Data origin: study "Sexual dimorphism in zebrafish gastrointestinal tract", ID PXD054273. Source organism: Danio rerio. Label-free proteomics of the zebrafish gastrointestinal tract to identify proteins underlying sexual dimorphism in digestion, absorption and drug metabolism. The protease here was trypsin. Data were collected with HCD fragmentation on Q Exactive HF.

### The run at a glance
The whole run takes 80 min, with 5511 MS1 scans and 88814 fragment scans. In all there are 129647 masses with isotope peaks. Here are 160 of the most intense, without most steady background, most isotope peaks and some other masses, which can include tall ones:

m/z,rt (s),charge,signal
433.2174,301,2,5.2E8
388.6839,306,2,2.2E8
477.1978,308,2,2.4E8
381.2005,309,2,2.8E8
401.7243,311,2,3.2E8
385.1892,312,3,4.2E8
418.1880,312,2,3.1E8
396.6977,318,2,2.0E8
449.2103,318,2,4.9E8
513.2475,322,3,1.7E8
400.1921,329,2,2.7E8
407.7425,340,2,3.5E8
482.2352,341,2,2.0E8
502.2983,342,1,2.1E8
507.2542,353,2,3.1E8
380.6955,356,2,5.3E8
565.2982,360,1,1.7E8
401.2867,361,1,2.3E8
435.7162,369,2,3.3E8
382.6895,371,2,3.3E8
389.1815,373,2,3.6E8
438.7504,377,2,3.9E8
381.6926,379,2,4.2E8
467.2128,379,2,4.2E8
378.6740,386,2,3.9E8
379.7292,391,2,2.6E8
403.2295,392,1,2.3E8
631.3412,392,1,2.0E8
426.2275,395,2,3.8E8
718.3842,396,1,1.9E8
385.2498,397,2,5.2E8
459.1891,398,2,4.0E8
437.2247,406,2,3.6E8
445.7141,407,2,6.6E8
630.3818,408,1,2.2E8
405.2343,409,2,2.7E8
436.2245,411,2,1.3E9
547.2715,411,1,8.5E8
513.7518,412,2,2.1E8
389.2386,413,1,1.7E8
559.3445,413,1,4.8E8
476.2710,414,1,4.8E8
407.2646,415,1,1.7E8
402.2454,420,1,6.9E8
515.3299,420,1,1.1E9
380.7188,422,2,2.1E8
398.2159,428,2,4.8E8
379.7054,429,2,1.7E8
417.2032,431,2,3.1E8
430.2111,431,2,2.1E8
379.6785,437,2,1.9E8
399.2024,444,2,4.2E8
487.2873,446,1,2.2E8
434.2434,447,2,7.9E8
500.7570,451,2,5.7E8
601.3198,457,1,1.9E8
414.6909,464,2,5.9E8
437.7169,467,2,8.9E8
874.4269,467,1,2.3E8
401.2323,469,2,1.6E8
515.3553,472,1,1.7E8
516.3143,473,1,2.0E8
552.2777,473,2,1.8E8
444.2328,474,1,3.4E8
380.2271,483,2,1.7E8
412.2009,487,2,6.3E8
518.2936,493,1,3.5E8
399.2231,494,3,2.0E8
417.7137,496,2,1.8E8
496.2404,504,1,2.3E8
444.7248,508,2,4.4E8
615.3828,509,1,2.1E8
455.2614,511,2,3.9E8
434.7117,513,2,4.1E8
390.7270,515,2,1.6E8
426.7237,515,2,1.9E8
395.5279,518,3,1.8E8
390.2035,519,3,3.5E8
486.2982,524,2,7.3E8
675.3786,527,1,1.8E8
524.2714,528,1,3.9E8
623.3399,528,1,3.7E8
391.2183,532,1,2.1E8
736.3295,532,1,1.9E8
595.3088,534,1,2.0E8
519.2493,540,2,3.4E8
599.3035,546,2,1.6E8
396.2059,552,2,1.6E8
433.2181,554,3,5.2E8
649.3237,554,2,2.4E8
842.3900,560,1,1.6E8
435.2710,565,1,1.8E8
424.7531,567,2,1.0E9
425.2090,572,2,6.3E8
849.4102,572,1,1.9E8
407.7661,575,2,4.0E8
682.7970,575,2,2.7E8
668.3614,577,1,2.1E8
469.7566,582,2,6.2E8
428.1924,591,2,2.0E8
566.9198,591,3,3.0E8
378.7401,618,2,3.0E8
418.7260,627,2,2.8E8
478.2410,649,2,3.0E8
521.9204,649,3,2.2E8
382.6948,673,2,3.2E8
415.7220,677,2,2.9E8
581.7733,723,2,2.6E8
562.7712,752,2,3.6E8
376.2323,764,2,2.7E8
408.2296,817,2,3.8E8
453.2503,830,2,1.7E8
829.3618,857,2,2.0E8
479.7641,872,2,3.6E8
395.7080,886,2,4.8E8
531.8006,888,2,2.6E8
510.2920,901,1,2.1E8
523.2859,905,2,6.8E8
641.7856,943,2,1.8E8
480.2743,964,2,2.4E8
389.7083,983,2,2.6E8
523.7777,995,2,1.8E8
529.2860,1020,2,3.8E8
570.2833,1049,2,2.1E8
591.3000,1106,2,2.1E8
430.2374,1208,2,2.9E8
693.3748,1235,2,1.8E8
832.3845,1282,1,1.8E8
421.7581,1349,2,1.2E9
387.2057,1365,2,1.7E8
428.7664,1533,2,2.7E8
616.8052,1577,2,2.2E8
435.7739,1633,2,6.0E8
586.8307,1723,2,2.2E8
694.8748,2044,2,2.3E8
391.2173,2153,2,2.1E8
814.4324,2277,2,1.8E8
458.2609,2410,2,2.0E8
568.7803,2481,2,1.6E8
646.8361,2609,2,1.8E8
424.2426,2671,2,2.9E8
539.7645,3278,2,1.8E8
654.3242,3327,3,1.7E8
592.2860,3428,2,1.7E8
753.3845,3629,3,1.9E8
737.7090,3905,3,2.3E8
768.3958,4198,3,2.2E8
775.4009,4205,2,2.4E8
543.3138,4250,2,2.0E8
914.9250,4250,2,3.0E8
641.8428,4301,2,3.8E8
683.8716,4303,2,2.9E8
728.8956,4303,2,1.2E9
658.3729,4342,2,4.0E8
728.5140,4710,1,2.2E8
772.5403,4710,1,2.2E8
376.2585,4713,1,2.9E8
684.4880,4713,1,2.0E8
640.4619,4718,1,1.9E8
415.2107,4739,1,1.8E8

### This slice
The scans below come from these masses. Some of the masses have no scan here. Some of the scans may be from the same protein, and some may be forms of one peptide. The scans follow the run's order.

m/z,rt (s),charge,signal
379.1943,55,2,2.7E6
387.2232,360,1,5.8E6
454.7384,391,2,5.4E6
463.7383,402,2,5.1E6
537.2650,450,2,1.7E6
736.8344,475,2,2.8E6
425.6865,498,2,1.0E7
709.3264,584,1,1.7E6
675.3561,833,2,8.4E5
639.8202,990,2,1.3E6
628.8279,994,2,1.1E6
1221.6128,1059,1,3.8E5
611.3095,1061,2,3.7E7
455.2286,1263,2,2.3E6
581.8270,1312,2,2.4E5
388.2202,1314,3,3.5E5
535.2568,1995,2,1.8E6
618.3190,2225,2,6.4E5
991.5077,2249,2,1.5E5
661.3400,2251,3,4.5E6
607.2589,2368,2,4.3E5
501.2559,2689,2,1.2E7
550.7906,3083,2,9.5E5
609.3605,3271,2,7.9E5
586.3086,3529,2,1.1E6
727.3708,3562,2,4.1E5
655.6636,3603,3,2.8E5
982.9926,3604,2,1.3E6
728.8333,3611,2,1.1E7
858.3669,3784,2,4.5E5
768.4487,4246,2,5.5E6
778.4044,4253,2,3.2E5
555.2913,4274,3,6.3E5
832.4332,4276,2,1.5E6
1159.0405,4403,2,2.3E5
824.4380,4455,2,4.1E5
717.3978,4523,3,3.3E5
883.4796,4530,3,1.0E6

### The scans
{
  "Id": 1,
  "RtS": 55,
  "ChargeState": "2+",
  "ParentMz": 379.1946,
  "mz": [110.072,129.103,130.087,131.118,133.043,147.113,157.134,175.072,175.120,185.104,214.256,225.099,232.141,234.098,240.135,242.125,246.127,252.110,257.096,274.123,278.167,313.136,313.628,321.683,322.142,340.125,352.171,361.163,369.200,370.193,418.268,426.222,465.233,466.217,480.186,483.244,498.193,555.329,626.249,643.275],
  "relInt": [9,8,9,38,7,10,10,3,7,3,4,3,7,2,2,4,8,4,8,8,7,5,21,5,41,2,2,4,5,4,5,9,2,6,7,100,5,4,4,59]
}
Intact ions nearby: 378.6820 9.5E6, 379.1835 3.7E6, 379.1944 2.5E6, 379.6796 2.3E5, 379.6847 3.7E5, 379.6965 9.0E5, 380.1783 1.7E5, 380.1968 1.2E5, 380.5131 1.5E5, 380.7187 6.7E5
Sequences that fit: {"HSDSALK": 0.60}
Protein: FinTRIM family, member 97 (ftr78, Q5RIK1), if the peptide is right
Identified fragments:
imm. H 110.072
y1-H2O 129.103
y1-NH3 130.087
y1 147.113
b2 225.099
b3 340.125
precursor-H2O++ 370.193
y4 418.268
b5-H2O 480.186
b5 498.193

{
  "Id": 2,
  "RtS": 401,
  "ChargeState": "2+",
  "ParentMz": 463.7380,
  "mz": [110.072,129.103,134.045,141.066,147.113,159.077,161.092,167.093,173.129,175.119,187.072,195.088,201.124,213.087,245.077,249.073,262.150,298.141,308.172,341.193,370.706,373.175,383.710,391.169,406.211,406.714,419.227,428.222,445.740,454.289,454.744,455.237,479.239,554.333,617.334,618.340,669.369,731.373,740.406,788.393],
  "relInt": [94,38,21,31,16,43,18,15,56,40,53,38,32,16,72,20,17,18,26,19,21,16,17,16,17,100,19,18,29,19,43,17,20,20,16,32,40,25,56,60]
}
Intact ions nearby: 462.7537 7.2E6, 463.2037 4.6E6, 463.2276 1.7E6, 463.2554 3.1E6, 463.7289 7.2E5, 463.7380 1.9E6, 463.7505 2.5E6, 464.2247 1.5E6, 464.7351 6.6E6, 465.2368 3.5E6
Sequences that fit: {"ADASQLGHK": 0.99}
Protein: Talin-1 isoform X1 (tln1, A0A8M2B1K5)
Identified fragments:
imm. H 110.072
y1-H2O 129.103
y1 147.113
a2 159.077
b2 187.072
int(LGH) 308.172
y3 341.193
y7++ 370.706
y8++ 428.222
y6 669.369
y7 740.406

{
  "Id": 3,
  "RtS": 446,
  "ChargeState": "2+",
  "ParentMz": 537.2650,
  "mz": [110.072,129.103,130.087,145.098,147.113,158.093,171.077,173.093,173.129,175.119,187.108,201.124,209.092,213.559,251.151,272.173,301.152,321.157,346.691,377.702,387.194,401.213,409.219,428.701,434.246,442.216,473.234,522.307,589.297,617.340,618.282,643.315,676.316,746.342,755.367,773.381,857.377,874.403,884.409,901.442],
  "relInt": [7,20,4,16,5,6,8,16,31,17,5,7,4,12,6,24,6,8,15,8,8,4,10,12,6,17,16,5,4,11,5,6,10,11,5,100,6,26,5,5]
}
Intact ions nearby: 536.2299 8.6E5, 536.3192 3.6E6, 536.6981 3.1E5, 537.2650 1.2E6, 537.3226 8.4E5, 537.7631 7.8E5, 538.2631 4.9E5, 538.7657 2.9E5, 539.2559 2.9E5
Sequences that fit: {"TAQPSSTEPR": 0.99}
Protein: Talin-1 isoform X1 (tln1, A0A8M2B1K5)
Identified fragments:
a2 145.098
y1-NH3 158.093
b2 173.093
y1 175.119
y2 272.173
b3 301.152
y7++ 387.194
y3 401.213
y8-H2O++ 442.216
y5 589.297
y7-H2O 755.367
y7 773.381
y8-NH3 884.409
y8 901.442

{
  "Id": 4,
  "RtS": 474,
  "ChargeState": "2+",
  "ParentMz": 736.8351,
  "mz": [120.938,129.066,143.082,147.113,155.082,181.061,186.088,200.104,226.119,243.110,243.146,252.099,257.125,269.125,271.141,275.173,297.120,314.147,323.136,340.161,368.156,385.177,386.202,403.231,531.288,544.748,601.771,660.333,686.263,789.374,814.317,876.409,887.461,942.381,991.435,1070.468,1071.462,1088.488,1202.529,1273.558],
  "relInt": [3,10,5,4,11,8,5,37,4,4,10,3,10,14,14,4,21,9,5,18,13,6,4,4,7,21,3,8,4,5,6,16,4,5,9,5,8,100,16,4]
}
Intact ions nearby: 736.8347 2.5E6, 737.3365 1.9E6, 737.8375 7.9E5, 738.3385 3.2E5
Sequences that fit: {"GAAANPDSEEQQQK": 0.99}
Protein: Talin-1 isoform X1 (tln1, A0A8M2B1K5)
Identified fragments:
b2 129.066
int(AA) 143.082
y1 147.113
int(AN) 186.088
b3 200.104
a4 243.146
int(QQ) 257.125
b4 271.141
y2 275.173
b5-NH3 368.156
y3-NH3 386.202
y3 403.231
y4 531.288
y9++ 544.748
y10++ 601.771
y5 660.333
int(PDSEEQ) 686.263
y6 789.374
y7 876.409
b10 942.381
y8 991.435
y9-H2O 1070.468
y9-NH3 1071.462
y9 1088.488
y10 1202.529
y11 1273.558

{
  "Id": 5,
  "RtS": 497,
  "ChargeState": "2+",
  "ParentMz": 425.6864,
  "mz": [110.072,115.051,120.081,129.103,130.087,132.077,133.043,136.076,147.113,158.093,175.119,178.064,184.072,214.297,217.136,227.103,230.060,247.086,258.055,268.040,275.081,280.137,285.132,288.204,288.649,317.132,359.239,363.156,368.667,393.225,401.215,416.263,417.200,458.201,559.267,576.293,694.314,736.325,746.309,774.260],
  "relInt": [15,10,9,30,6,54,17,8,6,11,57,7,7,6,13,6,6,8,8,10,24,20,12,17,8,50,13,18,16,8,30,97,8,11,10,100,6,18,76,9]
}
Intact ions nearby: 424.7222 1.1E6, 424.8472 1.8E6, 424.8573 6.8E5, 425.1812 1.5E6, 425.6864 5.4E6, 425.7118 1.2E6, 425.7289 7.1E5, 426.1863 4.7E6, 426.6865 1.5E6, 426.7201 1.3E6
Sequences that fit: {"NC[Carbamidomethyl]C[Carbamidomethyl]GALR": 0.99}
Protein: Phospholipid scramblase (plscr3b, Q6NY24)
Identified fragments:
imm. C(cam) 133.043
y1-NH3 158.093
y1 175.119
a2 247.086
b2-NH3 258.055
b2 275.081
y5-NH3++ 280.137
y2 288.204
y5++ 288.649
y3 359.239
y6++ 368.667
y4 416.263
y5-NH3 559.267
y5 576.293
y6 736.325

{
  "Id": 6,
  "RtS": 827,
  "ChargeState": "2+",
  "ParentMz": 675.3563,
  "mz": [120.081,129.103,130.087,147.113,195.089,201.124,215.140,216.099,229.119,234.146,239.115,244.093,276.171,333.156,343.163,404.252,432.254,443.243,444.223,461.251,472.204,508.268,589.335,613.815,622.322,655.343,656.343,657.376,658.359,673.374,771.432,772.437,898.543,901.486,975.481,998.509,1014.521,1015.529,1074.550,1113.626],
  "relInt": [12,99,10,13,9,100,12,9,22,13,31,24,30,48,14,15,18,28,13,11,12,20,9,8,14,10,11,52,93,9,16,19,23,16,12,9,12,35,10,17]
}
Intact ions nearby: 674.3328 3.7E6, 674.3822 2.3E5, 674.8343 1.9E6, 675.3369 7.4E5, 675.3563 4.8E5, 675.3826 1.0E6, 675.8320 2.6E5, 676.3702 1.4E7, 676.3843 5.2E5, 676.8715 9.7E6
Sequences that fit: {"KFVSQGDEQALK": 0.75}
Protein: Cathepsin S, ortholog 2, tandem duplicate 2 isoform X1 (ctss2.2, A0A8M3ATF0), if the peptide is right
Identified fragments:
imm. F 120.081
y1-H2O 129.103
y1-NH3 130.087
y1 147.113
b2 276.171
y9 975.481
y10 1074.550

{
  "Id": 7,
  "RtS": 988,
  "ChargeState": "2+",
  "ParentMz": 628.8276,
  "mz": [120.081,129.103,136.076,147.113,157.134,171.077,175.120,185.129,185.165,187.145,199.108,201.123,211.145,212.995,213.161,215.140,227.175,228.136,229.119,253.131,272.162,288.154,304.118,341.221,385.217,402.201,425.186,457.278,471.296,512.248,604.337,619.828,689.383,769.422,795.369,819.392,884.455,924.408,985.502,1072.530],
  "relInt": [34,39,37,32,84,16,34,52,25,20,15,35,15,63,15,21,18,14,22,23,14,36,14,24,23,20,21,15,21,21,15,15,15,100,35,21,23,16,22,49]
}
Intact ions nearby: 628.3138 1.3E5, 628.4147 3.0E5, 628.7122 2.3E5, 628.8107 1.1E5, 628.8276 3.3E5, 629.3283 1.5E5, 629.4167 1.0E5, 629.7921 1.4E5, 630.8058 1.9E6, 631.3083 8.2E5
Sequences that fit: {"ALSTDPNSPNLK": 0.99}
Protein: Talin-1 isoform X1 (tln1, A0A8M2B1K5)
Identified fragments:
y1-H2O 129.103
y1 147.113
a2 157.134
b2 185.129
b3 272.162
int(STD) 304.118
y7++ 385.217
y4 471.296
precursor-H2O++ 619.828
y7 769.422
y8 884.455
y9 985.502
y10 1072.530

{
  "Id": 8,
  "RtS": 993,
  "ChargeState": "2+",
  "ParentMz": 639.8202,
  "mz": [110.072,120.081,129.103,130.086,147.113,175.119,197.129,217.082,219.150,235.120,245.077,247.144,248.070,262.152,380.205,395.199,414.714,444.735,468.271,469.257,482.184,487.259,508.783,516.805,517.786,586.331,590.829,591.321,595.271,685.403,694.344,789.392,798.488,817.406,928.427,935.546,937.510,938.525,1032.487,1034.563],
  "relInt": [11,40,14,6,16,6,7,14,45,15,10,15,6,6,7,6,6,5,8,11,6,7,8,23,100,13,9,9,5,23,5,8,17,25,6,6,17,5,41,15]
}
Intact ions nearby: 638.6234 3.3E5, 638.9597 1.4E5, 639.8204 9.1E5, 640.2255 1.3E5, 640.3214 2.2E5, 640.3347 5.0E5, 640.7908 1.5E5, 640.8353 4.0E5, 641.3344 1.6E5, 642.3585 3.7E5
Sequences that fit: {"FVSQGD[Carbamidomethyl]EQALK": 0.20, "FVSQGDE[Carbamidomethyl]QALK": 0.15}
Positional isomers that this scan does not fully resolve.
Protein: Cathepsin S, ortholog 2, tandem duplicate 2 isoform X1 (ctss2.2, A0A8M3ATF0), if the peptide is right
Identified fragments (top candidate):
imm. F 120.081
y1-H2O 129.103
y1-NH3 130.086
y1 147.113
a2 219.150
b2 247.144
y7 817.406
y8-NH3 928.427
y9 1032.487

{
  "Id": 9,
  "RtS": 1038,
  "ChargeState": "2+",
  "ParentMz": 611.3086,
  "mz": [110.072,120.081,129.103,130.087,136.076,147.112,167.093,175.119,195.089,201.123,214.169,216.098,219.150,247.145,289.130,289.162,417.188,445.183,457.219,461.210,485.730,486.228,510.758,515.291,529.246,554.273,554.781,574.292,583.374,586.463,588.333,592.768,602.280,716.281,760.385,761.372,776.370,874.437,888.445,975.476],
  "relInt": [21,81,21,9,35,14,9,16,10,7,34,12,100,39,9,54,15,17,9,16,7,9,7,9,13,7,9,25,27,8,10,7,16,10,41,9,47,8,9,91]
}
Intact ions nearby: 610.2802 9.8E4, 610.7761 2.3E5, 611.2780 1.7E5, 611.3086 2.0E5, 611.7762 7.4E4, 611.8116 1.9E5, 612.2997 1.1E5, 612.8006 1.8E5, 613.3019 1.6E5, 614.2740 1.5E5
Sequences that fit: {"FVSQGDEQALK": 0.99}
Protein: Cathepsin S, ortholog 2, tandem duplicate 2 isoform X1 (ctss2.2, A0A8M3ATF0)
Identified fragments:
imm. F 120.081
y1-H2O 129.103
y1-NH3 130.087
y1 147.112
int(SQ) 216.098
a2 219.150
b2 247.145
y5 588.333
y7 760.385
y8 888.445
y9 975.476

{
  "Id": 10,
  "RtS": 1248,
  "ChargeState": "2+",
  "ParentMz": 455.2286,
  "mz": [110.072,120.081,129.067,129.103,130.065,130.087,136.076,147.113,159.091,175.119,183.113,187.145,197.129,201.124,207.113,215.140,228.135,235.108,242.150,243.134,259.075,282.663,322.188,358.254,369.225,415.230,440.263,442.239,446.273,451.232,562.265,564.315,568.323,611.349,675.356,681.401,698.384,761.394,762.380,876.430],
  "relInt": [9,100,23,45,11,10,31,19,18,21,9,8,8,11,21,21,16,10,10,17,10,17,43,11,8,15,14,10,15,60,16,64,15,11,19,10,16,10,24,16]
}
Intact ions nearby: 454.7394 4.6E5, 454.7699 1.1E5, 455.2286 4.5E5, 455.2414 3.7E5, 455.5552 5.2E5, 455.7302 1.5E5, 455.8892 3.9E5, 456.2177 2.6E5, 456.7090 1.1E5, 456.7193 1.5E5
Sequences that fit: {"FSIM[Oxidation]GPNK": 0.99}
Protein: Phospholipid scramblase (plscr3b, Q6NY24)
Identified fragments:
imm. F 120.081
y1-H2O 129.103
y1-NH3 130.087
y1 147.113
a2 207.113
b2 235.108
y4 415.230
y5 562.265
y6-CH4SO 611.349
y6 675.356
y7-CH4SO 698.384
y7 762.380

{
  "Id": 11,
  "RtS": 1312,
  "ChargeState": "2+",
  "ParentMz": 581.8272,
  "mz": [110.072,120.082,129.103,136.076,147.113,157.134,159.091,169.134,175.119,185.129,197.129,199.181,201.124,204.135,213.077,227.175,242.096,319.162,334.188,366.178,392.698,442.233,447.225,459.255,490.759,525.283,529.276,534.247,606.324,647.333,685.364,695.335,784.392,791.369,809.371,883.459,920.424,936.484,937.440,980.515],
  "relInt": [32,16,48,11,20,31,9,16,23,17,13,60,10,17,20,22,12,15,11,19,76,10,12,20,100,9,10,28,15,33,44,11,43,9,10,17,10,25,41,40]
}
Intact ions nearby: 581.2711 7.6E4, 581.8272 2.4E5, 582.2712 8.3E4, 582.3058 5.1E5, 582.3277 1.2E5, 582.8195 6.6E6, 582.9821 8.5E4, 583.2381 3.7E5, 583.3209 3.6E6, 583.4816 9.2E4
Sequences that fit: {"LLSDKFPASGK": 0.99}
Protein: Talin-1 isoform X1 (tln1, A0A8M2B1K5)
Identified fragments:
imm. F 120.082
y1-H2O 129.103
y1 147.113
a2 199.181
y2 204.135
b2 227.175
y5-NH3 442.233
y5 459.255
y10++ 525.283
y6 606.324
y9 936.484

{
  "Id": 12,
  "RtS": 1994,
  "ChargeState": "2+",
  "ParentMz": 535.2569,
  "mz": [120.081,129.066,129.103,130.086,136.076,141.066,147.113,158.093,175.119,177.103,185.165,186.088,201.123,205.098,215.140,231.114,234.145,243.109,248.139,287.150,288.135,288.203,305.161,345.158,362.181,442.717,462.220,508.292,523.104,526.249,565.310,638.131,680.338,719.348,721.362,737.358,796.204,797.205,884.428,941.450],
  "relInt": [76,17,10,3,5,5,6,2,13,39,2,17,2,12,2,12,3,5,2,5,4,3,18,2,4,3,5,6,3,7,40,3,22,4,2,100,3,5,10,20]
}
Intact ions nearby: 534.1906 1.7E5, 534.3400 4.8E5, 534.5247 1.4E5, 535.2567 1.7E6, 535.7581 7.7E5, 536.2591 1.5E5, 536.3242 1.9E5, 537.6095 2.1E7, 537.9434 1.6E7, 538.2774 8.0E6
Sequences that fit: {"GAGFGDGGYIR": 0.99}
Protein: Cathepsin S, ortholog 2, tandem duplicate 2 isoform X1 (ctss2.2, A0A8M3ATF0)
Identified fragments:
imm. F 120.081
b2 129.066
imm. Y 136.076
a3 158.093
y1 175.119
int(GF-CO) 177.103
b3 186.088
int(GF) 205.098
y2 288.203
y8++ 442.717
y9-H2O++ 462.220
y4 508.292
precursor-H2O++ 526.249
y5 565.310
y6 680.338
y7-H2O 719.348
y7 737.358
y8 884.428
y9 941.450

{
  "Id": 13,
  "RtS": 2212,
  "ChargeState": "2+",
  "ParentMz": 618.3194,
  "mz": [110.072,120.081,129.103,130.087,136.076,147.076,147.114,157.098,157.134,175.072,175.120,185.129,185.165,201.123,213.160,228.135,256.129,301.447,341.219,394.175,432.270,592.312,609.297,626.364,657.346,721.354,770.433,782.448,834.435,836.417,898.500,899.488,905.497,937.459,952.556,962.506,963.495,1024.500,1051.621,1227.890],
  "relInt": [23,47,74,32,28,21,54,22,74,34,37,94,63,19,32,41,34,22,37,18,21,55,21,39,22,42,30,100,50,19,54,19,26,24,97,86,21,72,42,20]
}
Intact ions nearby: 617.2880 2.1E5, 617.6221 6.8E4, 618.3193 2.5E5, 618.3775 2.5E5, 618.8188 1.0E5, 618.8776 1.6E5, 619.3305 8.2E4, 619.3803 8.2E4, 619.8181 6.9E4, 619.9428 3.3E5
Sequences that fit: {"SSVGALEGQLM[Oxidation]K": 0.99}
Protein: Cathepsin S, ortholog 2, tandem duplicate 2 isoform X1 (ctss2.2, A0A8M3ATF0)
Identified fragments:
y1-H2O 129.103
y1-NH3 130.087
a2 147.076
y1 147.114
b2 175.072
int(VGA) 228.135
b3-H2O 256.129
int(VGAL) 341.219
y5 592.312
y6 721.354
y7 834.435
y9-CH4SO 898.500
y9 962.506

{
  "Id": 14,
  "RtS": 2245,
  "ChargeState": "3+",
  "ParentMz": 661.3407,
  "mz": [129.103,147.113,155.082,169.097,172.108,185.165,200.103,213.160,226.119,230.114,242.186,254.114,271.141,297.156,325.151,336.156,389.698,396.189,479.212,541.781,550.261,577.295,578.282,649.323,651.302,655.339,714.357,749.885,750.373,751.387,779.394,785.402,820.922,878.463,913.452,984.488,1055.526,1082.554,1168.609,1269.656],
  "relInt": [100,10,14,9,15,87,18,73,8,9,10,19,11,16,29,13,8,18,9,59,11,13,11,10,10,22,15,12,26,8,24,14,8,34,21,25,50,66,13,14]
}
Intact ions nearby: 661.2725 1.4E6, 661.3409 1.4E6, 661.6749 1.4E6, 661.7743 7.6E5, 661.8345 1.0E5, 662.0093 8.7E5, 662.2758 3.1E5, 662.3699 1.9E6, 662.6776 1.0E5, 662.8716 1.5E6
Sequences that fit: {"QAAAAATQTIAAAQHAASSNK": 0.99}
Protein: Talin-1 isoform X1 (tln1, A0A8M2B1K5)
Identified fragments:
y1-H2O 129.103
y1 147.113
a2 172.108
b2 200.103
int(AAS) 230.114
b3-NH3 254.114
b3 271.141
b4-NH3 325.151
b5-NH3 396.189
y6 577.295
precursor-H2O+++ 655.339
y7 714.357
y15++ 749.885
y16++ 785.402
y17++ 820.922
y9 913.452
y10 984.488
y11 1055.526
y12 1168.609
y13 1269.656

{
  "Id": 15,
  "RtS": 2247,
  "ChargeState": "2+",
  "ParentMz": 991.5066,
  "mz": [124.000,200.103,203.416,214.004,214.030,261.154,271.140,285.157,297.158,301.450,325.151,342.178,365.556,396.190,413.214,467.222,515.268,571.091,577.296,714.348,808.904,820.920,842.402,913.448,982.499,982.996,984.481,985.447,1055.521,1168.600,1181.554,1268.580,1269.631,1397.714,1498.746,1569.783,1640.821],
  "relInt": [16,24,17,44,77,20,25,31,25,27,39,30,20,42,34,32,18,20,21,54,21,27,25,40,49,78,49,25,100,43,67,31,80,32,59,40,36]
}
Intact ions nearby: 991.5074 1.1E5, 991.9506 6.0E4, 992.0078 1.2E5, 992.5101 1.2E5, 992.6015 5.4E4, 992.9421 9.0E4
Same neutral mass as scan 14, in a different charge state and at about the same time. Shared peaks include scan 14's y6, y7, y9, y10, y11, y12, y13 and y17++.
Sequences that fit: {"QAAAAATQTIAAAQHAASSNK": 0.99}
Protein: Talin-1 isoform X1 (tln1, A0A8M2B1K5)
Identified fragments:
b2 200.103
y2 261.154
b3 271.140
int(AAAA) 285.157
b4-NH3 325.151
b4 342.178
b5-NH3 396.190
b5 413.214
b6-NH3 467.222
y6 577.296
y7 714.348
b18-H2O++ 808.904
y17++ 820.920
y8 842.402
y9 913.448
precursor-H2O++ 982.499
precursor-NH3++ 982.996
y10 984.481
y11 1055.521
y12 1168.600
y13 1269.631
y14 1397.714
y15 1498.746
y16 1569.783
y17 1640.821

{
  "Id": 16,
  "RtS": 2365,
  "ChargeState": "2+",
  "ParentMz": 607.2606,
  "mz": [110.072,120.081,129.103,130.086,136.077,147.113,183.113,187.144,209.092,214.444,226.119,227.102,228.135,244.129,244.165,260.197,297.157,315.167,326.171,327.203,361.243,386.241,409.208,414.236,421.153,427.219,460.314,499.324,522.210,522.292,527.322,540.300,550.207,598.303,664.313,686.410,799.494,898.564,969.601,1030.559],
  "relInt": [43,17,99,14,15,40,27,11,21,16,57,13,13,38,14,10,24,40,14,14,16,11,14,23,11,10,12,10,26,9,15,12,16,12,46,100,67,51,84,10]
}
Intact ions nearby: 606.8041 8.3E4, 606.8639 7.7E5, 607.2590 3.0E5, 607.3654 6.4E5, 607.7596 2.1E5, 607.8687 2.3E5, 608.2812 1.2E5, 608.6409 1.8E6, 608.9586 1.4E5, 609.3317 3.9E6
Sequences that fit: {"[Gln->pyro-Glu]-QDWHPC[Carbamidomethyl]YPK": 0.90}
Protein: Phospholipid scramblase (plscr3b, Q6NY24)
Identified fragments:
imm. H 110.072
y1-H2O 129.103
y1-NH3 130.086
imm. Y 136.077
y1 147.113
y2 244.165
a4 522.210
b4 550.207
y5 664.313
Probably co-isolated: DKAVLPEVTIK, 2+, precursor 606.86. Ions: b2 244.129, y2 260.197, b3 315.167, y3 361.243, b4 414.236, y4 460.314, b5 527.322, y6 686.410, y7 799.494, y8 898.564, y9 969.601

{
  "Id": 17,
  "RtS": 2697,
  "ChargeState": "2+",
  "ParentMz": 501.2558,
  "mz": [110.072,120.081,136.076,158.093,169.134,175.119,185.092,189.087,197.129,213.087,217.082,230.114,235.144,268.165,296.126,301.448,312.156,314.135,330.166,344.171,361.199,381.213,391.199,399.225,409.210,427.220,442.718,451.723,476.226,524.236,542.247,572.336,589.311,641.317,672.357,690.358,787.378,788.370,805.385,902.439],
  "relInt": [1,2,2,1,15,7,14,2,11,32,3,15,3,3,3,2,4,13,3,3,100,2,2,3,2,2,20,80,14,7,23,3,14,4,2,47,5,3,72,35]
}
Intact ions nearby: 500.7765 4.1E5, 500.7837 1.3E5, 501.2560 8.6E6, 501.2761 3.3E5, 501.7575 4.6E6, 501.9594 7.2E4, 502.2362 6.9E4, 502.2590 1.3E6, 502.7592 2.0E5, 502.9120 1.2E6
Sequences that fit: {"VPDTLDWR": 0.99}
Protein: Cathepsin S, ortholog 2, tandem duplicate 2 isoform X1 (ctss2.2, A0A8M3ATF0)
Identified fragments:
y1-NH3 158.093
a2 169.134
y1 175.119
int(PD-CO) 185.092
int(DT-CO) 189.087
b2 197.129
int(PD) 213.087
int(DT) 217.082
int(PDT-H2O) 296.126
b3 312.156
int(PDT) 314.135
int(DTL) 330.166
y2-NH3 344.171
y2 361.199
int(PDTL) 427.220
y7-H2O++ 442.718
y7++ 451.723
y3 476.226
int(PDTLD) 542.247
y4 589.311
b6 641.317
y5 690.358
y6-H2O 787.378
y6 805.385
y7 902.439

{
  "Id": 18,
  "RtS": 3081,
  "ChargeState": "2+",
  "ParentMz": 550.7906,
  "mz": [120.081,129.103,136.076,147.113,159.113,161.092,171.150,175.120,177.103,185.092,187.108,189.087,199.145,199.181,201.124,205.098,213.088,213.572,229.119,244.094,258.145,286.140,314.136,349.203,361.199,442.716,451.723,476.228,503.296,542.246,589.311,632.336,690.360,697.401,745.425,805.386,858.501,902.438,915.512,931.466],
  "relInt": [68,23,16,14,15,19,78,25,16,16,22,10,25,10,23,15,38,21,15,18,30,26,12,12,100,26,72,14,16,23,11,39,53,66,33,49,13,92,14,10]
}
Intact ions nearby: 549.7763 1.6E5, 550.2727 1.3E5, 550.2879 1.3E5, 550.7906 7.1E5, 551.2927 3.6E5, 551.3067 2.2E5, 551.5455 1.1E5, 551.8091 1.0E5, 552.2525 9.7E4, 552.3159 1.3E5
Against scan 17, this peptide measures about 99.07 Da heavier. The peaks in common include scan 17's y1, y2, y3, y4, y5, y6, y7 and y7++.
Sequences that fit: {"VVPDTLDWR": 0.99}
Protein: Cathepsin S, ortholog 2, tandem duplicate 2 isoform X1 (ctss2.2, A0A8M3ATF0)
Identified fragments:
a2 171.150
y1 175.120
int(PD-CO) 185.092
b2 199.145
int(LD-CO) 201.124
int(PD) 213.088
int(LD) 229.119
int(PDT) 314.136
y2 361.199
y7-H2O++ 442.716
y7++ 451.723
y3 476.228
int(PDTLD) 542.246
y4 589.311
y5 690.360
y6 805.386
y7 902.438

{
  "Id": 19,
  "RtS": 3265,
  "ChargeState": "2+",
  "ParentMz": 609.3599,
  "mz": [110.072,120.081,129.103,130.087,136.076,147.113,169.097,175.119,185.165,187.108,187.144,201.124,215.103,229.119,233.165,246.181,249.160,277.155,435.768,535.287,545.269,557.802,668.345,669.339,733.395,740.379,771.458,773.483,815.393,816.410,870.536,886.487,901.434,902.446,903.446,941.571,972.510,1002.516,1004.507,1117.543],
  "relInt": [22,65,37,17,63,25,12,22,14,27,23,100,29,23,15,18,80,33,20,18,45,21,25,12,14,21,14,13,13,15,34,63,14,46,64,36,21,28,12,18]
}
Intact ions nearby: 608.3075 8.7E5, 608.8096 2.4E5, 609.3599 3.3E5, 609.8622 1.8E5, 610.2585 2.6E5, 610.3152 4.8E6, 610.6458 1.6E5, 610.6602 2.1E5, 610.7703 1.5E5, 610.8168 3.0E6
Sequences that fit: {"YIAPTVIVDVK": 0.99}
Protein: Aldehyde dehydrogenase (aldh3b1, Q7ZU10)
Identified fragments:
y1-H2O 129.103
y1-NH3 130.087
imm. Y 136.076
y1 147.113
y2 246.181
a2 249.160
b2 277.155
y8++ 435.768
y7 773.483
y8 870.536
y9 941.571

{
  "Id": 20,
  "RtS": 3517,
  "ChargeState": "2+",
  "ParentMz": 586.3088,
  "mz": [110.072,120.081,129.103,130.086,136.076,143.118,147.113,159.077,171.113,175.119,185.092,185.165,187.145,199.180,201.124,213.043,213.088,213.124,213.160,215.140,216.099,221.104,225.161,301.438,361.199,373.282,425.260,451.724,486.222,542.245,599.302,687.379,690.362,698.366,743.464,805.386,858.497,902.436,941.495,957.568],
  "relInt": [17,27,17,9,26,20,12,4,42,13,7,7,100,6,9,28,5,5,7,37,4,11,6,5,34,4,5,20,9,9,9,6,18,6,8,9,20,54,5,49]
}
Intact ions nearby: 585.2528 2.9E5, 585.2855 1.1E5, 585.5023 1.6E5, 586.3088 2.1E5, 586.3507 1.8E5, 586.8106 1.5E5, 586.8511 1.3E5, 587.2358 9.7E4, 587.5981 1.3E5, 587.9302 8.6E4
Against scan 18, the neutral mass is about 71.04 Da heavier. Shared peaks include scan 18's y1, y2, y5, y6, y7 and y7++.
Sequences that fit: {"AVVPDTLDWR": 0.99}
Protein: Cathepsin S, ortholog 2, tandem duplicate 2 isoform X1 (ctss2.2, A0A8M3ATF0)
Identified fragments:
a2 143.118
b2 171.113
y1 175.119
y2 361.199
y7++ 451.724
int(PDTLD) 542.245
y5 690.362
y6 805.386
y7 902.436

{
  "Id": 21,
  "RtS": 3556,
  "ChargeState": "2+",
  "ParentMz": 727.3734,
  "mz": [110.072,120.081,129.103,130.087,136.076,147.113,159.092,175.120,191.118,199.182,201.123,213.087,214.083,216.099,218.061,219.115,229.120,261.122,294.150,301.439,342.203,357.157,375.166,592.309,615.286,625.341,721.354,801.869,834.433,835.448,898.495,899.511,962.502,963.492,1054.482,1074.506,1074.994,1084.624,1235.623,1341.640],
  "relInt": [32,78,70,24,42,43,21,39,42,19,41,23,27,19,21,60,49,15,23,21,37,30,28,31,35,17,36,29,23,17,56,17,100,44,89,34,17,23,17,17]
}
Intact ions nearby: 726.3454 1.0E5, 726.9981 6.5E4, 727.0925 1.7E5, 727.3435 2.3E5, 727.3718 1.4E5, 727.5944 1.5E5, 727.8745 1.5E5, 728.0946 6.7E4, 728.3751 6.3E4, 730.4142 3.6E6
Compared with scan 13, the neutral mass is about 218.11 Da heavier. Recurring here: that scan's y1, y5, y6, y7 and y9.
Sequences that fit: {"AFSSVGALEGQLM[Oxidation]K": 0.99}
Protein: Cathepsin S, ortholog 2, tandem duplicate 2 isoform X1 (ctss2.2, A0A8M3ATF0)
Identified fragments:
imm. F 120.081
y1-H2O 129.103
y1-NH3 130.087
y1 147.113
a2 191.118
b2 219.115
y2 294.150
b4-H2O 375.166
y5 592.309
y6 721.354
y7 834.433
y9-CH4SO 898.495
y9 962.502
y12 1235.623

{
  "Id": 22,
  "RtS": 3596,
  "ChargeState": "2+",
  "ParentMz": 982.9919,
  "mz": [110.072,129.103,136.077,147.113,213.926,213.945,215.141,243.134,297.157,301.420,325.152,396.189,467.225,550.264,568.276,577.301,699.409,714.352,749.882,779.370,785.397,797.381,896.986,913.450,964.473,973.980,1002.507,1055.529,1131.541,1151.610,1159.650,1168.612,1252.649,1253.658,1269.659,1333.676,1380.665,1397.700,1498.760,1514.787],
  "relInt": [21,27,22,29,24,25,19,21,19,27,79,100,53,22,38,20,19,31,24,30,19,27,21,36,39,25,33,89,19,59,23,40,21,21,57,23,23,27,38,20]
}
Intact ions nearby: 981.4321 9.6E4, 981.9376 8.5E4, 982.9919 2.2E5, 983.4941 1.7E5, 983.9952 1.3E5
Compared with scan 15, this peptide measures about 17.03 Da lighter. Shared peaks include scan 15's y6, y7, y9, y11, y12, y13, y14 and y15. Moved by the same mass: that scan's b4 to 325.152, b5 to 396.189.
Sequences that fit: {"[Gln->pyro-Glu]-QAAAAATQTIAAAQHAASSNK": 0.99}
Protein: Talin-1 isoform X1 (tln1, A0A8M2B1K5)
Identified fragments:
imm. H 110.072
y1-H2O 129.103
y1 147.113
int(TI) 215.141
a4 297.157
b4 325.152
b5 396.189
b6 467.225
b7-H2O 550.264
b7 568.276
y6 577.301
y7 714.352
y15++ 749.882
b9-H2O 779.370
y16++ 785.397
b9 797.381
y9 913.450
b11-NH3 964.473
precursor-H2O++ 973.980
y11 1055.529
y12 1168.612
y13-NH3 1252.649
y13-NH3 M+1 1253.658
y13 1269.659
y14-NH3 1380.665
y14 1397.700
y15 1498.760

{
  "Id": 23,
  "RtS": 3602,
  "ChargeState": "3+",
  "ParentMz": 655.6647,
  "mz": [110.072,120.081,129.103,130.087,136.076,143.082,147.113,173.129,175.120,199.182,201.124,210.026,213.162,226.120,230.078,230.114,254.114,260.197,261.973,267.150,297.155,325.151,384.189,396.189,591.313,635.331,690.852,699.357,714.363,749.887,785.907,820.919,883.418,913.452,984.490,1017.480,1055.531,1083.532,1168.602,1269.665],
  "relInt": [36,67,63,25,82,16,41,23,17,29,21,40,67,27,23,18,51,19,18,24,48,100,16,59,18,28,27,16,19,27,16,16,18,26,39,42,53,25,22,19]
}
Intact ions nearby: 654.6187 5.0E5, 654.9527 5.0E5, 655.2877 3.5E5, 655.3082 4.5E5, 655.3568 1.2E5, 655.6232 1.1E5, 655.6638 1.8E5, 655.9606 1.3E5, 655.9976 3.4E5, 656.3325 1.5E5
Same neutral mass as scan 22, in a different charge state and at about the same time. Recurring here: that scan's b5, y1, y7, y9, y11, y12, y13 and y15++.
Sequences that fit: {"[Gln->pyro-Glu]-QAAAAATQTIAAAQHAASSNK": 0.99}
Protein: Talin-1 isoform X1 (tln1, A0A8M2B1K5)
Identified fragments:
imm. H 110.072
y1-H2O 129.103
y1-NH3 130.087
int(AA) 143.082
y1 147.113
a3 226.120
int(TQ) 230.114
b3 254.114
a4 297.155
b4 325.151
b5 396.189
y13++ 635.331
y14-NH3++ 690.852
y14++ 699.357
y7 714.363
y15++ 749.887
y17++ 820.919
y9 913.452
y10 984.490
y11 1055.531
y12 1168.602
y13 1269.665

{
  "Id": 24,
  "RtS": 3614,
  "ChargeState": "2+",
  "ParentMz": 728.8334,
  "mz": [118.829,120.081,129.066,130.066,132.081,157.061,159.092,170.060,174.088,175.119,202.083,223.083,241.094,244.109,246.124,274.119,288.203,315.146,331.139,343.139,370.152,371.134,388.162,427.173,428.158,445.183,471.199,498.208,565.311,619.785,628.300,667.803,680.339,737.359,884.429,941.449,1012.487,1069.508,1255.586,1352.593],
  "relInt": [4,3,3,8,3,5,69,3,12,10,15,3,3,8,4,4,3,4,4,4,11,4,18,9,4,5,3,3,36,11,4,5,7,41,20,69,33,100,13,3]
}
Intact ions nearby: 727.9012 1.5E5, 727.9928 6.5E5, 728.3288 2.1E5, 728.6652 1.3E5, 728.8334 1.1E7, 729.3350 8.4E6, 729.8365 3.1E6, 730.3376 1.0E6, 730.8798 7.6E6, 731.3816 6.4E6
Against scan 12, this peptide measures about 387.15 Da heavier. Shared peaks include scan 12's y1, y2, y5, y6, y7, y8 and y9.
Sequences that fit: {"NSWGAGFGDGGYIR": 0.99}
Protein: Cathepsin S, ortholog 2, tandem duplicate 2 isoform X1 (ctss2.2, A0A8M3ATF0)
Identified fragments:
imm. F 120.081
int(GA) 129.066
imm. W 159.092
a2 174.088
y1 175.119
b2 202.083
int(WG) 244.109
int(SW-CO) 246.124
int(SW) 274.119
y2 288.203
int(WGA) 315.146
int(SWG) 331.139
b3-H2O 370.152
b3-NH3 371.134
b3 388.162
b4-H2O 427.173
b4-NH3 428.158
b4 445.183
b5-H2O 498.208
y5 565.311
y12-NH3++ 619.785
y12++ 628.300
y6 680.339
y7 737.359
y8 884.429
y9 941.449
y10 1012.487
y11 1069.508
y12 1255.586

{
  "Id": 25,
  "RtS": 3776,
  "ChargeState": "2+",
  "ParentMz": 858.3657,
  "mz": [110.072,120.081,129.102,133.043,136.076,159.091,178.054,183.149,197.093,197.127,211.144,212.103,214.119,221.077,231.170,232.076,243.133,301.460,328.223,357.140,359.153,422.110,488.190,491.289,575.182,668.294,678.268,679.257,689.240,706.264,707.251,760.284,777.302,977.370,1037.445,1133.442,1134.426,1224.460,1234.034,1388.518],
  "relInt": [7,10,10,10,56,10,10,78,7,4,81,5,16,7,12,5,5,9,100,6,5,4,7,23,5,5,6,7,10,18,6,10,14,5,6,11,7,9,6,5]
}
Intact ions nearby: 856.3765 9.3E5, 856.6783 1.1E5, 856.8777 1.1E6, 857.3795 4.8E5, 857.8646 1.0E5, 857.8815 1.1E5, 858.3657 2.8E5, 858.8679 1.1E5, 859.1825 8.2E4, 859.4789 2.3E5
Sequences that fit: {"NNM[Oxidation]C[Carbamidomethyl]GIASEAC[Carbamidomethyl]YPIV isolated at M+1": 0.90}
Protein: Cathepsin S, ortholog 2, tandem duplicate 2 isoform X1 (ctss2.2, A0A8M3ATF0)
Identified fragments:
imm. C(cam) 133.043
imm. Y 136.076
int(PI-CO) 183.149
int(PI) 211.144
y2 231.170
int(AC[Carbamidomethyl]) 232.076
y3 328.223
int(ASEA) 359.153
y4 491.289
a6 678.268
b6-NH3 689.240
b6 706.264
b7-NH3 760.284
b7 777.302

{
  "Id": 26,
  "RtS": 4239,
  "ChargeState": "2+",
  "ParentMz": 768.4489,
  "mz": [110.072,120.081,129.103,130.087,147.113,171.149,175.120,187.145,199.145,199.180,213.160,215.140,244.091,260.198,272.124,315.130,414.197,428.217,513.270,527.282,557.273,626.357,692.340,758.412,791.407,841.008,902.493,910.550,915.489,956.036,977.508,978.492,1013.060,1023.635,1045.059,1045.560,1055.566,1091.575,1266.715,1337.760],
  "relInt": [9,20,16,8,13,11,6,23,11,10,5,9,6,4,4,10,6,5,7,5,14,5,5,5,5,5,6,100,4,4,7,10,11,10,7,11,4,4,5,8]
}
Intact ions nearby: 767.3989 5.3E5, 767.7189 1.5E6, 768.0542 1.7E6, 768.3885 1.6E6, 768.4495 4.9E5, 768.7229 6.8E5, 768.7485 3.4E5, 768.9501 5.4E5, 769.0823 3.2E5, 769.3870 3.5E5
Sequences that fit: {"VVADQIPQLVQGLR": 0.90}
Protein: Talin-1 isoform X1 (tln1, A0A8M2B1K5)
Identified fragments:
a2 171.149
y1 175.120
b2 199.145
int(ADQ) 315.130
int(VADQ) 414.197
int(ADQI) 428.217
b5 513.270
b6 626.357
y8 910.550
y9 1023.635
y11 1266.715
y12 1337.760

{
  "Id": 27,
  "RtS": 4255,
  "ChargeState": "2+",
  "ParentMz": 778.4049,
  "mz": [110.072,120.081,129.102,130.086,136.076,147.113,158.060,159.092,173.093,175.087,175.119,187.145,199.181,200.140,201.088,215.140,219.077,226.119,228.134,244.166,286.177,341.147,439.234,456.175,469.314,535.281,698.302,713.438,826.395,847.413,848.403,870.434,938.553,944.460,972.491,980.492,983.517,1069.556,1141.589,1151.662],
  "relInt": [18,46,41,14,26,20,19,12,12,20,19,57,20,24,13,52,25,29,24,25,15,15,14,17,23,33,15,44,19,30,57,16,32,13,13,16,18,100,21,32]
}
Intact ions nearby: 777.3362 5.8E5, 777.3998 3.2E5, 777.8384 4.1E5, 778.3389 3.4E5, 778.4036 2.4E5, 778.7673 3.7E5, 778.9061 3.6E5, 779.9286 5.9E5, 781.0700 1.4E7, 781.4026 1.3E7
Sequences that fit: {"TLAESALQM[Oxidation]LYTAK": 0.90}
Protein: Talin-1 isoform X1 (tln1, A0A8M2B1K5)
Identified fragments:
y1-H2O 129.102
y1-NH3 130.086
imm. Y 136.076
y1 147.113
a2 187.145
y2-H2O 200.140
b2 215.140
b3 286.177
y7 870.434
y8 983.517
y10 1141.589
Probably co-isolated: KLNIPFPQVNIPDQDIEKPK, 3+, precursor 778.43. Ions: y2 244.166, b4 469.314, b6 713.438, y9 1069.556, b10 1151.662

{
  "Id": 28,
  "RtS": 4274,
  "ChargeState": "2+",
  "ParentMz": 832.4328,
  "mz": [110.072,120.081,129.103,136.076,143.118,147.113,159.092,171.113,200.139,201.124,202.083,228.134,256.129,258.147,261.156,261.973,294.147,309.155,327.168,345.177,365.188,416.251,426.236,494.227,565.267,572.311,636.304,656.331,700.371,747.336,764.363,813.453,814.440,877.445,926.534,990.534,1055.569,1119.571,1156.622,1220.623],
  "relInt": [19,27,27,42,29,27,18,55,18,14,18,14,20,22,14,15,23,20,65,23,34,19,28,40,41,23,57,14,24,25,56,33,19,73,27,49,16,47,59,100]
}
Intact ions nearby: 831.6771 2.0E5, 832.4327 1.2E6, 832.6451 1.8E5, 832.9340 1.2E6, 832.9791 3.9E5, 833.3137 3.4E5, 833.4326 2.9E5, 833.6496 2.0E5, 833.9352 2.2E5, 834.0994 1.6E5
Sequences that fit: {"VASSVTELIQAAEAM[Oxidation]K": 0.99}
Protein: Talin-1 isoform X1 (tln1, A0A8M2B1K5)
Identified fragments:
y1-H2O 129.103
a2 143.118
y1 147.113
b2 171.113
int(VT) 201.124
b3 258.147
y2 294.147
b4-H2O 327.168
b4 345.177
y3 365.188
b5-H2O 426.236
y4 494.227
y5 565.267
y6 636.304
b7-H2O 656.331
y7-NH3 747.336
y7 764.363
y8-CH4SO 813.453
y8 877.445
y9-CH4SO 926.534
y9 990.534
y10-CH4SO 1055.569
y10 1119.571
y11-CH4SO 1156.622
y11 1220.623

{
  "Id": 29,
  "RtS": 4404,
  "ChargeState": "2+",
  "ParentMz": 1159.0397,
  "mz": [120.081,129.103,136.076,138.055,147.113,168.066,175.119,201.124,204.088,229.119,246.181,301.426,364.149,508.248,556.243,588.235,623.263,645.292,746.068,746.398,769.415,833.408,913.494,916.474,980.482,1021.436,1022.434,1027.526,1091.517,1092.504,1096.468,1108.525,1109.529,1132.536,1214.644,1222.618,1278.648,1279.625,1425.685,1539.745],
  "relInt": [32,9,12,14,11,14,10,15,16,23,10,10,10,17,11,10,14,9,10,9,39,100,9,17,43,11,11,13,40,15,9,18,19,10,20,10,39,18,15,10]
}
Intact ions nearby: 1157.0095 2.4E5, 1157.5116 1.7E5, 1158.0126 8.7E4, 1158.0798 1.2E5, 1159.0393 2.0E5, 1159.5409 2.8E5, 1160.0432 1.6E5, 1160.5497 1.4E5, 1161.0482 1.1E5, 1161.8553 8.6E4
Sequences that fit: {"EVFTDADNFGIQFPLDM[Oxidation]DVK": 0.99}
Protein: Phospholipid scramblase (plscr3b, Q6NY24)
Identified fragments:
imm. F 120.081
y1-H2O 129.103
y1 147.113
a2 201.124
b2 229.119
y2 246.181
int(FTD) 364.149
y4 508.248
int(PLDM[Oxidation]D) 588.235
y5 623.263
b6-H2O 645.292
y7-CH4SO 769.415
y7 833.408
y8-CH4SO 916.474
y8 980.482
b9-H2O 1021.436
b9-H2O M+1 1022.434
y9-NH3 1091.517
b10 1096.468
y9 1108.525
y9 M+1 1109.529
y11-CH4SO 1214.644
y11 1278.648
y12 1425.685
y13 1539.745

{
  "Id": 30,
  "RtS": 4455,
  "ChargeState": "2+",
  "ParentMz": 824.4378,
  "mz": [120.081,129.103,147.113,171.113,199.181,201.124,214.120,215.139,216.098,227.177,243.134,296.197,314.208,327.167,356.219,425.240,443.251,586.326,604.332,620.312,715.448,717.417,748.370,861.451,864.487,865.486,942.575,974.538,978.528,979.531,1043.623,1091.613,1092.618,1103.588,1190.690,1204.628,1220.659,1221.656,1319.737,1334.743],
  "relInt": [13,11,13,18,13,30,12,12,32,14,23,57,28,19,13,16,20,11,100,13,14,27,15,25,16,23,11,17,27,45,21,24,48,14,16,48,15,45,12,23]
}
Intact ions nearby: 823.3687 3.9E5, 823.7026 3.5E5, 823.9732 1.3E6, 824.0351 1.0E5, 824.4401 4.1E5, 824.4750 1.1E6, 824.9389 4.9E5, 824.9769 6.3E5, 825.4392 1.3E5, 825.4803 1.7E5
Against scan 28, the neutral mass is about 15.99 Da lighter. Shared peaks include that scan's b2 and y1. Moved by the same mass: scan 28's y6 to 620.312, y7 to 748.370, y8 to 861.451, y9 to 974.538, y10 to 1103.588.
Sequences that fit: {"VASSVTELIQAAEAMK": 0.99}
Protein: Talin-1 isoform X1 (tln1, A0A8M2B1K5)
Identified fragments:
y1-H2O 129.103
y1 147.113
b2 171.113
b4-H2O 327.167
y6 620.312
y7 748.370
y8 861.451
y9 974.538
y10 1103.588
y11 1204.628
Probably co-isolated: SQLEFTNILTLVNR, 2+, precursor 824.46. Ions: b2 216.098, y6 715.448, y8 942.575, y9 1043.623, y10 1190.690, y11 1319.737

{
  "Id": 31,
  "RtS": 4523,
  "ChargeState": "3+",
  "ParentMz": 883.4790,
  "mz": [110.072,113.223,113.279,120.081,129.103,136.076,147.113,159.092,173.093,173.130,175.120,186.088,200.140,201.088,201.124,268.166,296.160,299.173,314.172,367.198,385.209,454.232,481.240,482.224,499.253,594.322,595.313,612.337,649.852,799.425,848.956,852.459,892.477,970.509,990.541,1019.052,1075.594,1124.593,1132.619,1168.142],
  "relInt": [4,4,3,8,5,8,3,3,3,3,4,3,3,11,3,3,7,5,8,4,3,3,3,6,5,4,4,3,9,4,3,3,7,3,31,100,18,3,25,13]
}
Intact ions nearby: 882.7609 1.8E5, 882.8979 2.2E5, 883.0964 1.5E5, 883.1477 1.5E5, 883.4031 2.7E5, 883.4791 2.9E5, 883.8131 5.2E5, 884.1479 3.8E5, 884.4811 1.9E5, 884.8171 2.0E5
Sequences that fit: {"EALANIGPVSVAIDATRPQFIFYR": 0.99}
Protein: Cathepsin S, ortholog 2, tandem duplicate 2 isoform X1 (ctss2.2, A0A8M3ATF0)
Identified fragments:
imm. F 120.081
imm. Y 136.076
a2 173.093
y1 175.120
int(AN) 186.088
b2 201.088
int(IGP) 268.166
b3-H2O 296.160
int(LAN) 299.173
b3 314.172
b4-H2O 367.198
b4 385.209
b5-H2O 481.240
b5-NH3 482.224
b5 499.253
b6-H2O 594.322
b6-NH3 595.313
b6 612.337
y10++ 649.852
y13++ 799.425
y14++ 848.956
y15++ 892.477
y7 970.509
y17++ 990.541
y18++ 1019.052
y19++ 1075.594
y20++ 1132.619
y21++ 1168.142

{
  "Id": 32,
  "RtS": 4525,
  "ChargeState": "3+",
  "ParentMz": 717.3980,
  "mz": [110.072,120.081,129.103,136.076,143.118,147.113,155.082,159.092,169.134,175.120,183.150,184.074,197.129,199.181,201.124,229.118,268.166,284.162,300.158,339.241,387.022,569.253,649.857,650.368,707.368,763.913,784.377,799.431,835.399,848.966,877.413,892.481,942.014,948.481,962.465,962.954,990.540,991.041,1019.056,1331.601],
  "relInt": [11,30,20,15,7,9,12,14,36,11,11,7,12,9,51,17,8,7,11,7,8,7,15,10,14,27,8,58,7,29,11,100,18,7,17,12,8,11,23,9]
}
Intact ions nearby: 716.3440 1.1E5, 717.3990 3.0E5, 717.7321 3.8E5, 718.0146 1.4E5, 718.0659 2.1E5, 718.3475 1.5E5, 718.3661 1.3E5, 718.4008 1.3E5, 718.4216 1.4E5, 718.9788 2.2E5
Compared with scan 31, the neutral mass is about 498.24 Da lighter. Recurring here: that scan's y1, y10++, y13++, y14++, y15++, y17++ and y18++.
Sequences that fit: {"IGPVSVAIDATRPQFIFYR": 0.99}
Protein: Cathepsin S, ortholog 2, tandem duplicate 2 isoform X1 (ctss2.2, A0A8M3ATF0)
Identified fragments:
imm. F 120.081
imm. Y 136.076
a2 143.118
int(GP) 155.082
int(PV-CO) 169.134
y1 175.120
int(PV) 197.129
int(ID-CO) 201.124
int(ID) 229.118
b3 268.166
int(PVS) 284.162
int(AID) 300.158
y10++ 649.857
y11++ 707.368
y12++ 763.913
y13++ 799.431
y14++ 848.966
y15++ 892.481
y16++ 942.014
y17++ 990.540
y17++ M+1 991.041
y18++ 1019.056

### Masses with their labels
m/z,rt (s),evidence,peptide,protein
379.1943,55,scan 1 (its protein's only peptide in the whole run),HSDSALK (uncertain),"ftr78, if the peptide is right (rests on one peptide)"
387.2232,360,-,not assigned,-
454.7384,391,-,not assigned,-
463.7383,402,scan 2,ADASQLGHK,tln1
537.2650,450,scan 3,TAQPSSTEPR,tln1
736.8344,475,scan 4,GAAANPDSEEQQQK,tln1
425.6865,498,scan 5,NC[Carbamidomethyl]C[Carbamidomethyl]GALR,plscr3b
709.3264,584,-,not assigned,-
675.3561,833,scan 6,KFVSQGDEQALK (uncertain),"ctss2.2, if the peptide is right"
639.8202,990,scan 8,FVSQGD[Carbamidomethyl]EQALK (only a guess),"ctss2.2, if the peptide is right"
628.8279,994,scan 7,ALSTDPNSPNLK,tln1
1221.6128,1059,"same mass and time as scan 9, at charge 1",FVSQGDEQALK,ctss2.2
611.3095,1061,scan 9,FVSQGDEQALK,ctss2.2
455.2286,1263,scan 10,FSIM[Oxidation]GPNK,plscr3b
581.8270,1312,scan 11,LLSDKFPASGK,tln1
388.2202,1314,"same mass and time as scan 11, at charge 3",LLSDKFPASGK,tln1
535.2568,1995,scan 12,GAGFGDGGYIR,ctss2.2
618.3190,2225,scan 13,SSVGALEGQLM[Oxidation]K,ctss2.2
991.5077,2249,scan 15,QAAAAATQTIAAAQHAASSNK,tln1
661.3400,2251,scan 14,QAAAAATQTIAAAQHAASSNK,tln1
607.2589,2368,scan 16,[Gln->pyro-Glu]-QDWHPC[Carbamidomethyl]YPK,plscr3b
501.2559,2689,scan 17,VPDTLDWR,ctss2.2
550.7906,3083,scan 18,VVPDTLDWR,ctss2.2
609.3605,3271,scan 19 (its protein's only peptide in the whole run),YIAPTVIVDVK,aldh3b1 (rests on one peptide)
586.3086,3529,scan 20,AVVPDTLDWR,ctss2.2
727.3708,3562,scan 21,AFSSVGALEGQLM[Oxidation]K,ctss2.2
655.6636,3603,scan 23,[Gln->pyro-Glu]-QAAAAATQTIAAAQHAASSNK,tln1
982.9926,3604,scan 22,[Gln->pyro-Glu]-QAAAAATQTIAAAQHAASSNK,tln1
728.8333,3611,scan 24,NSWGAGFGDGGYIR,ctss2.2
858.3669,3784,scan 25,NNM[Oxidation]C[Carbamidomethyl]GIASEAC[Carbamidomethyl]YPIV isolated at M+1,ctss2.2
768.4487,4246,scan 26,VVADQIPQLVQGLR,tln1
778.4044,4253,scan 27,TLAESALQM[Oxidation]LYTAK,tln1
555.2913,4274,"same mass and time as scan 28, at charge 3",VASSVTELIQAAEAM[Oxidation]K,tln1
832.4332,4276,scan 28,VASSVTELIQAAEAM[Oxidation]K,tln1
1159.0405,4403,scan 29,EVFTDADNFGIQFPLDM[Oxidation]DVK,plscr3b
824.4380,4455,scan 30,VASSVTELIQAAEAMK,tln1
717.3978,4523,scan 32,IGPVSVAIDATRPQFIFYR,ctss2.2
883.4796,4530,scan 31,EALANIGPVSVAIDATRPQFIFYR,ctss2.2

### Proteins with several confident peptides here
- Scans 2, 3, 4, 7, 11, 14, 15, 22, 23, 26, 27, 28 and 30: 9 peptides of Talin-1 isoform X1 (tln1, A0A8M2B1K5). These scans cover residues 625-634, 895-908, 942-962, 976-989, 1241-1251, 1339-1350, 1740-1748, 1785-1798 and 2293-2308 of its 2560 residues.
- Scans 5, 10, 16 and 29: 4 peptides of Phospholipid scramblase (plscr3b, Q6NY24). These scans cover residues 146-152, 202-218 and 264-283 of its 314 residues.
- Scans 9, 12, 13, 17, 18, 20, 21, 24, 25, 31 and 32: 11 peptides of Cathepsin S, ortholog 2, tandem duplicate 2 isoform X1 (ctss2.2, A0A8M3ATF0). These scans cover residues 120-129, 148-161, 235-269, 304-317 and 323-337 of its 337 residues. Scans 6 and 8 may belong here too.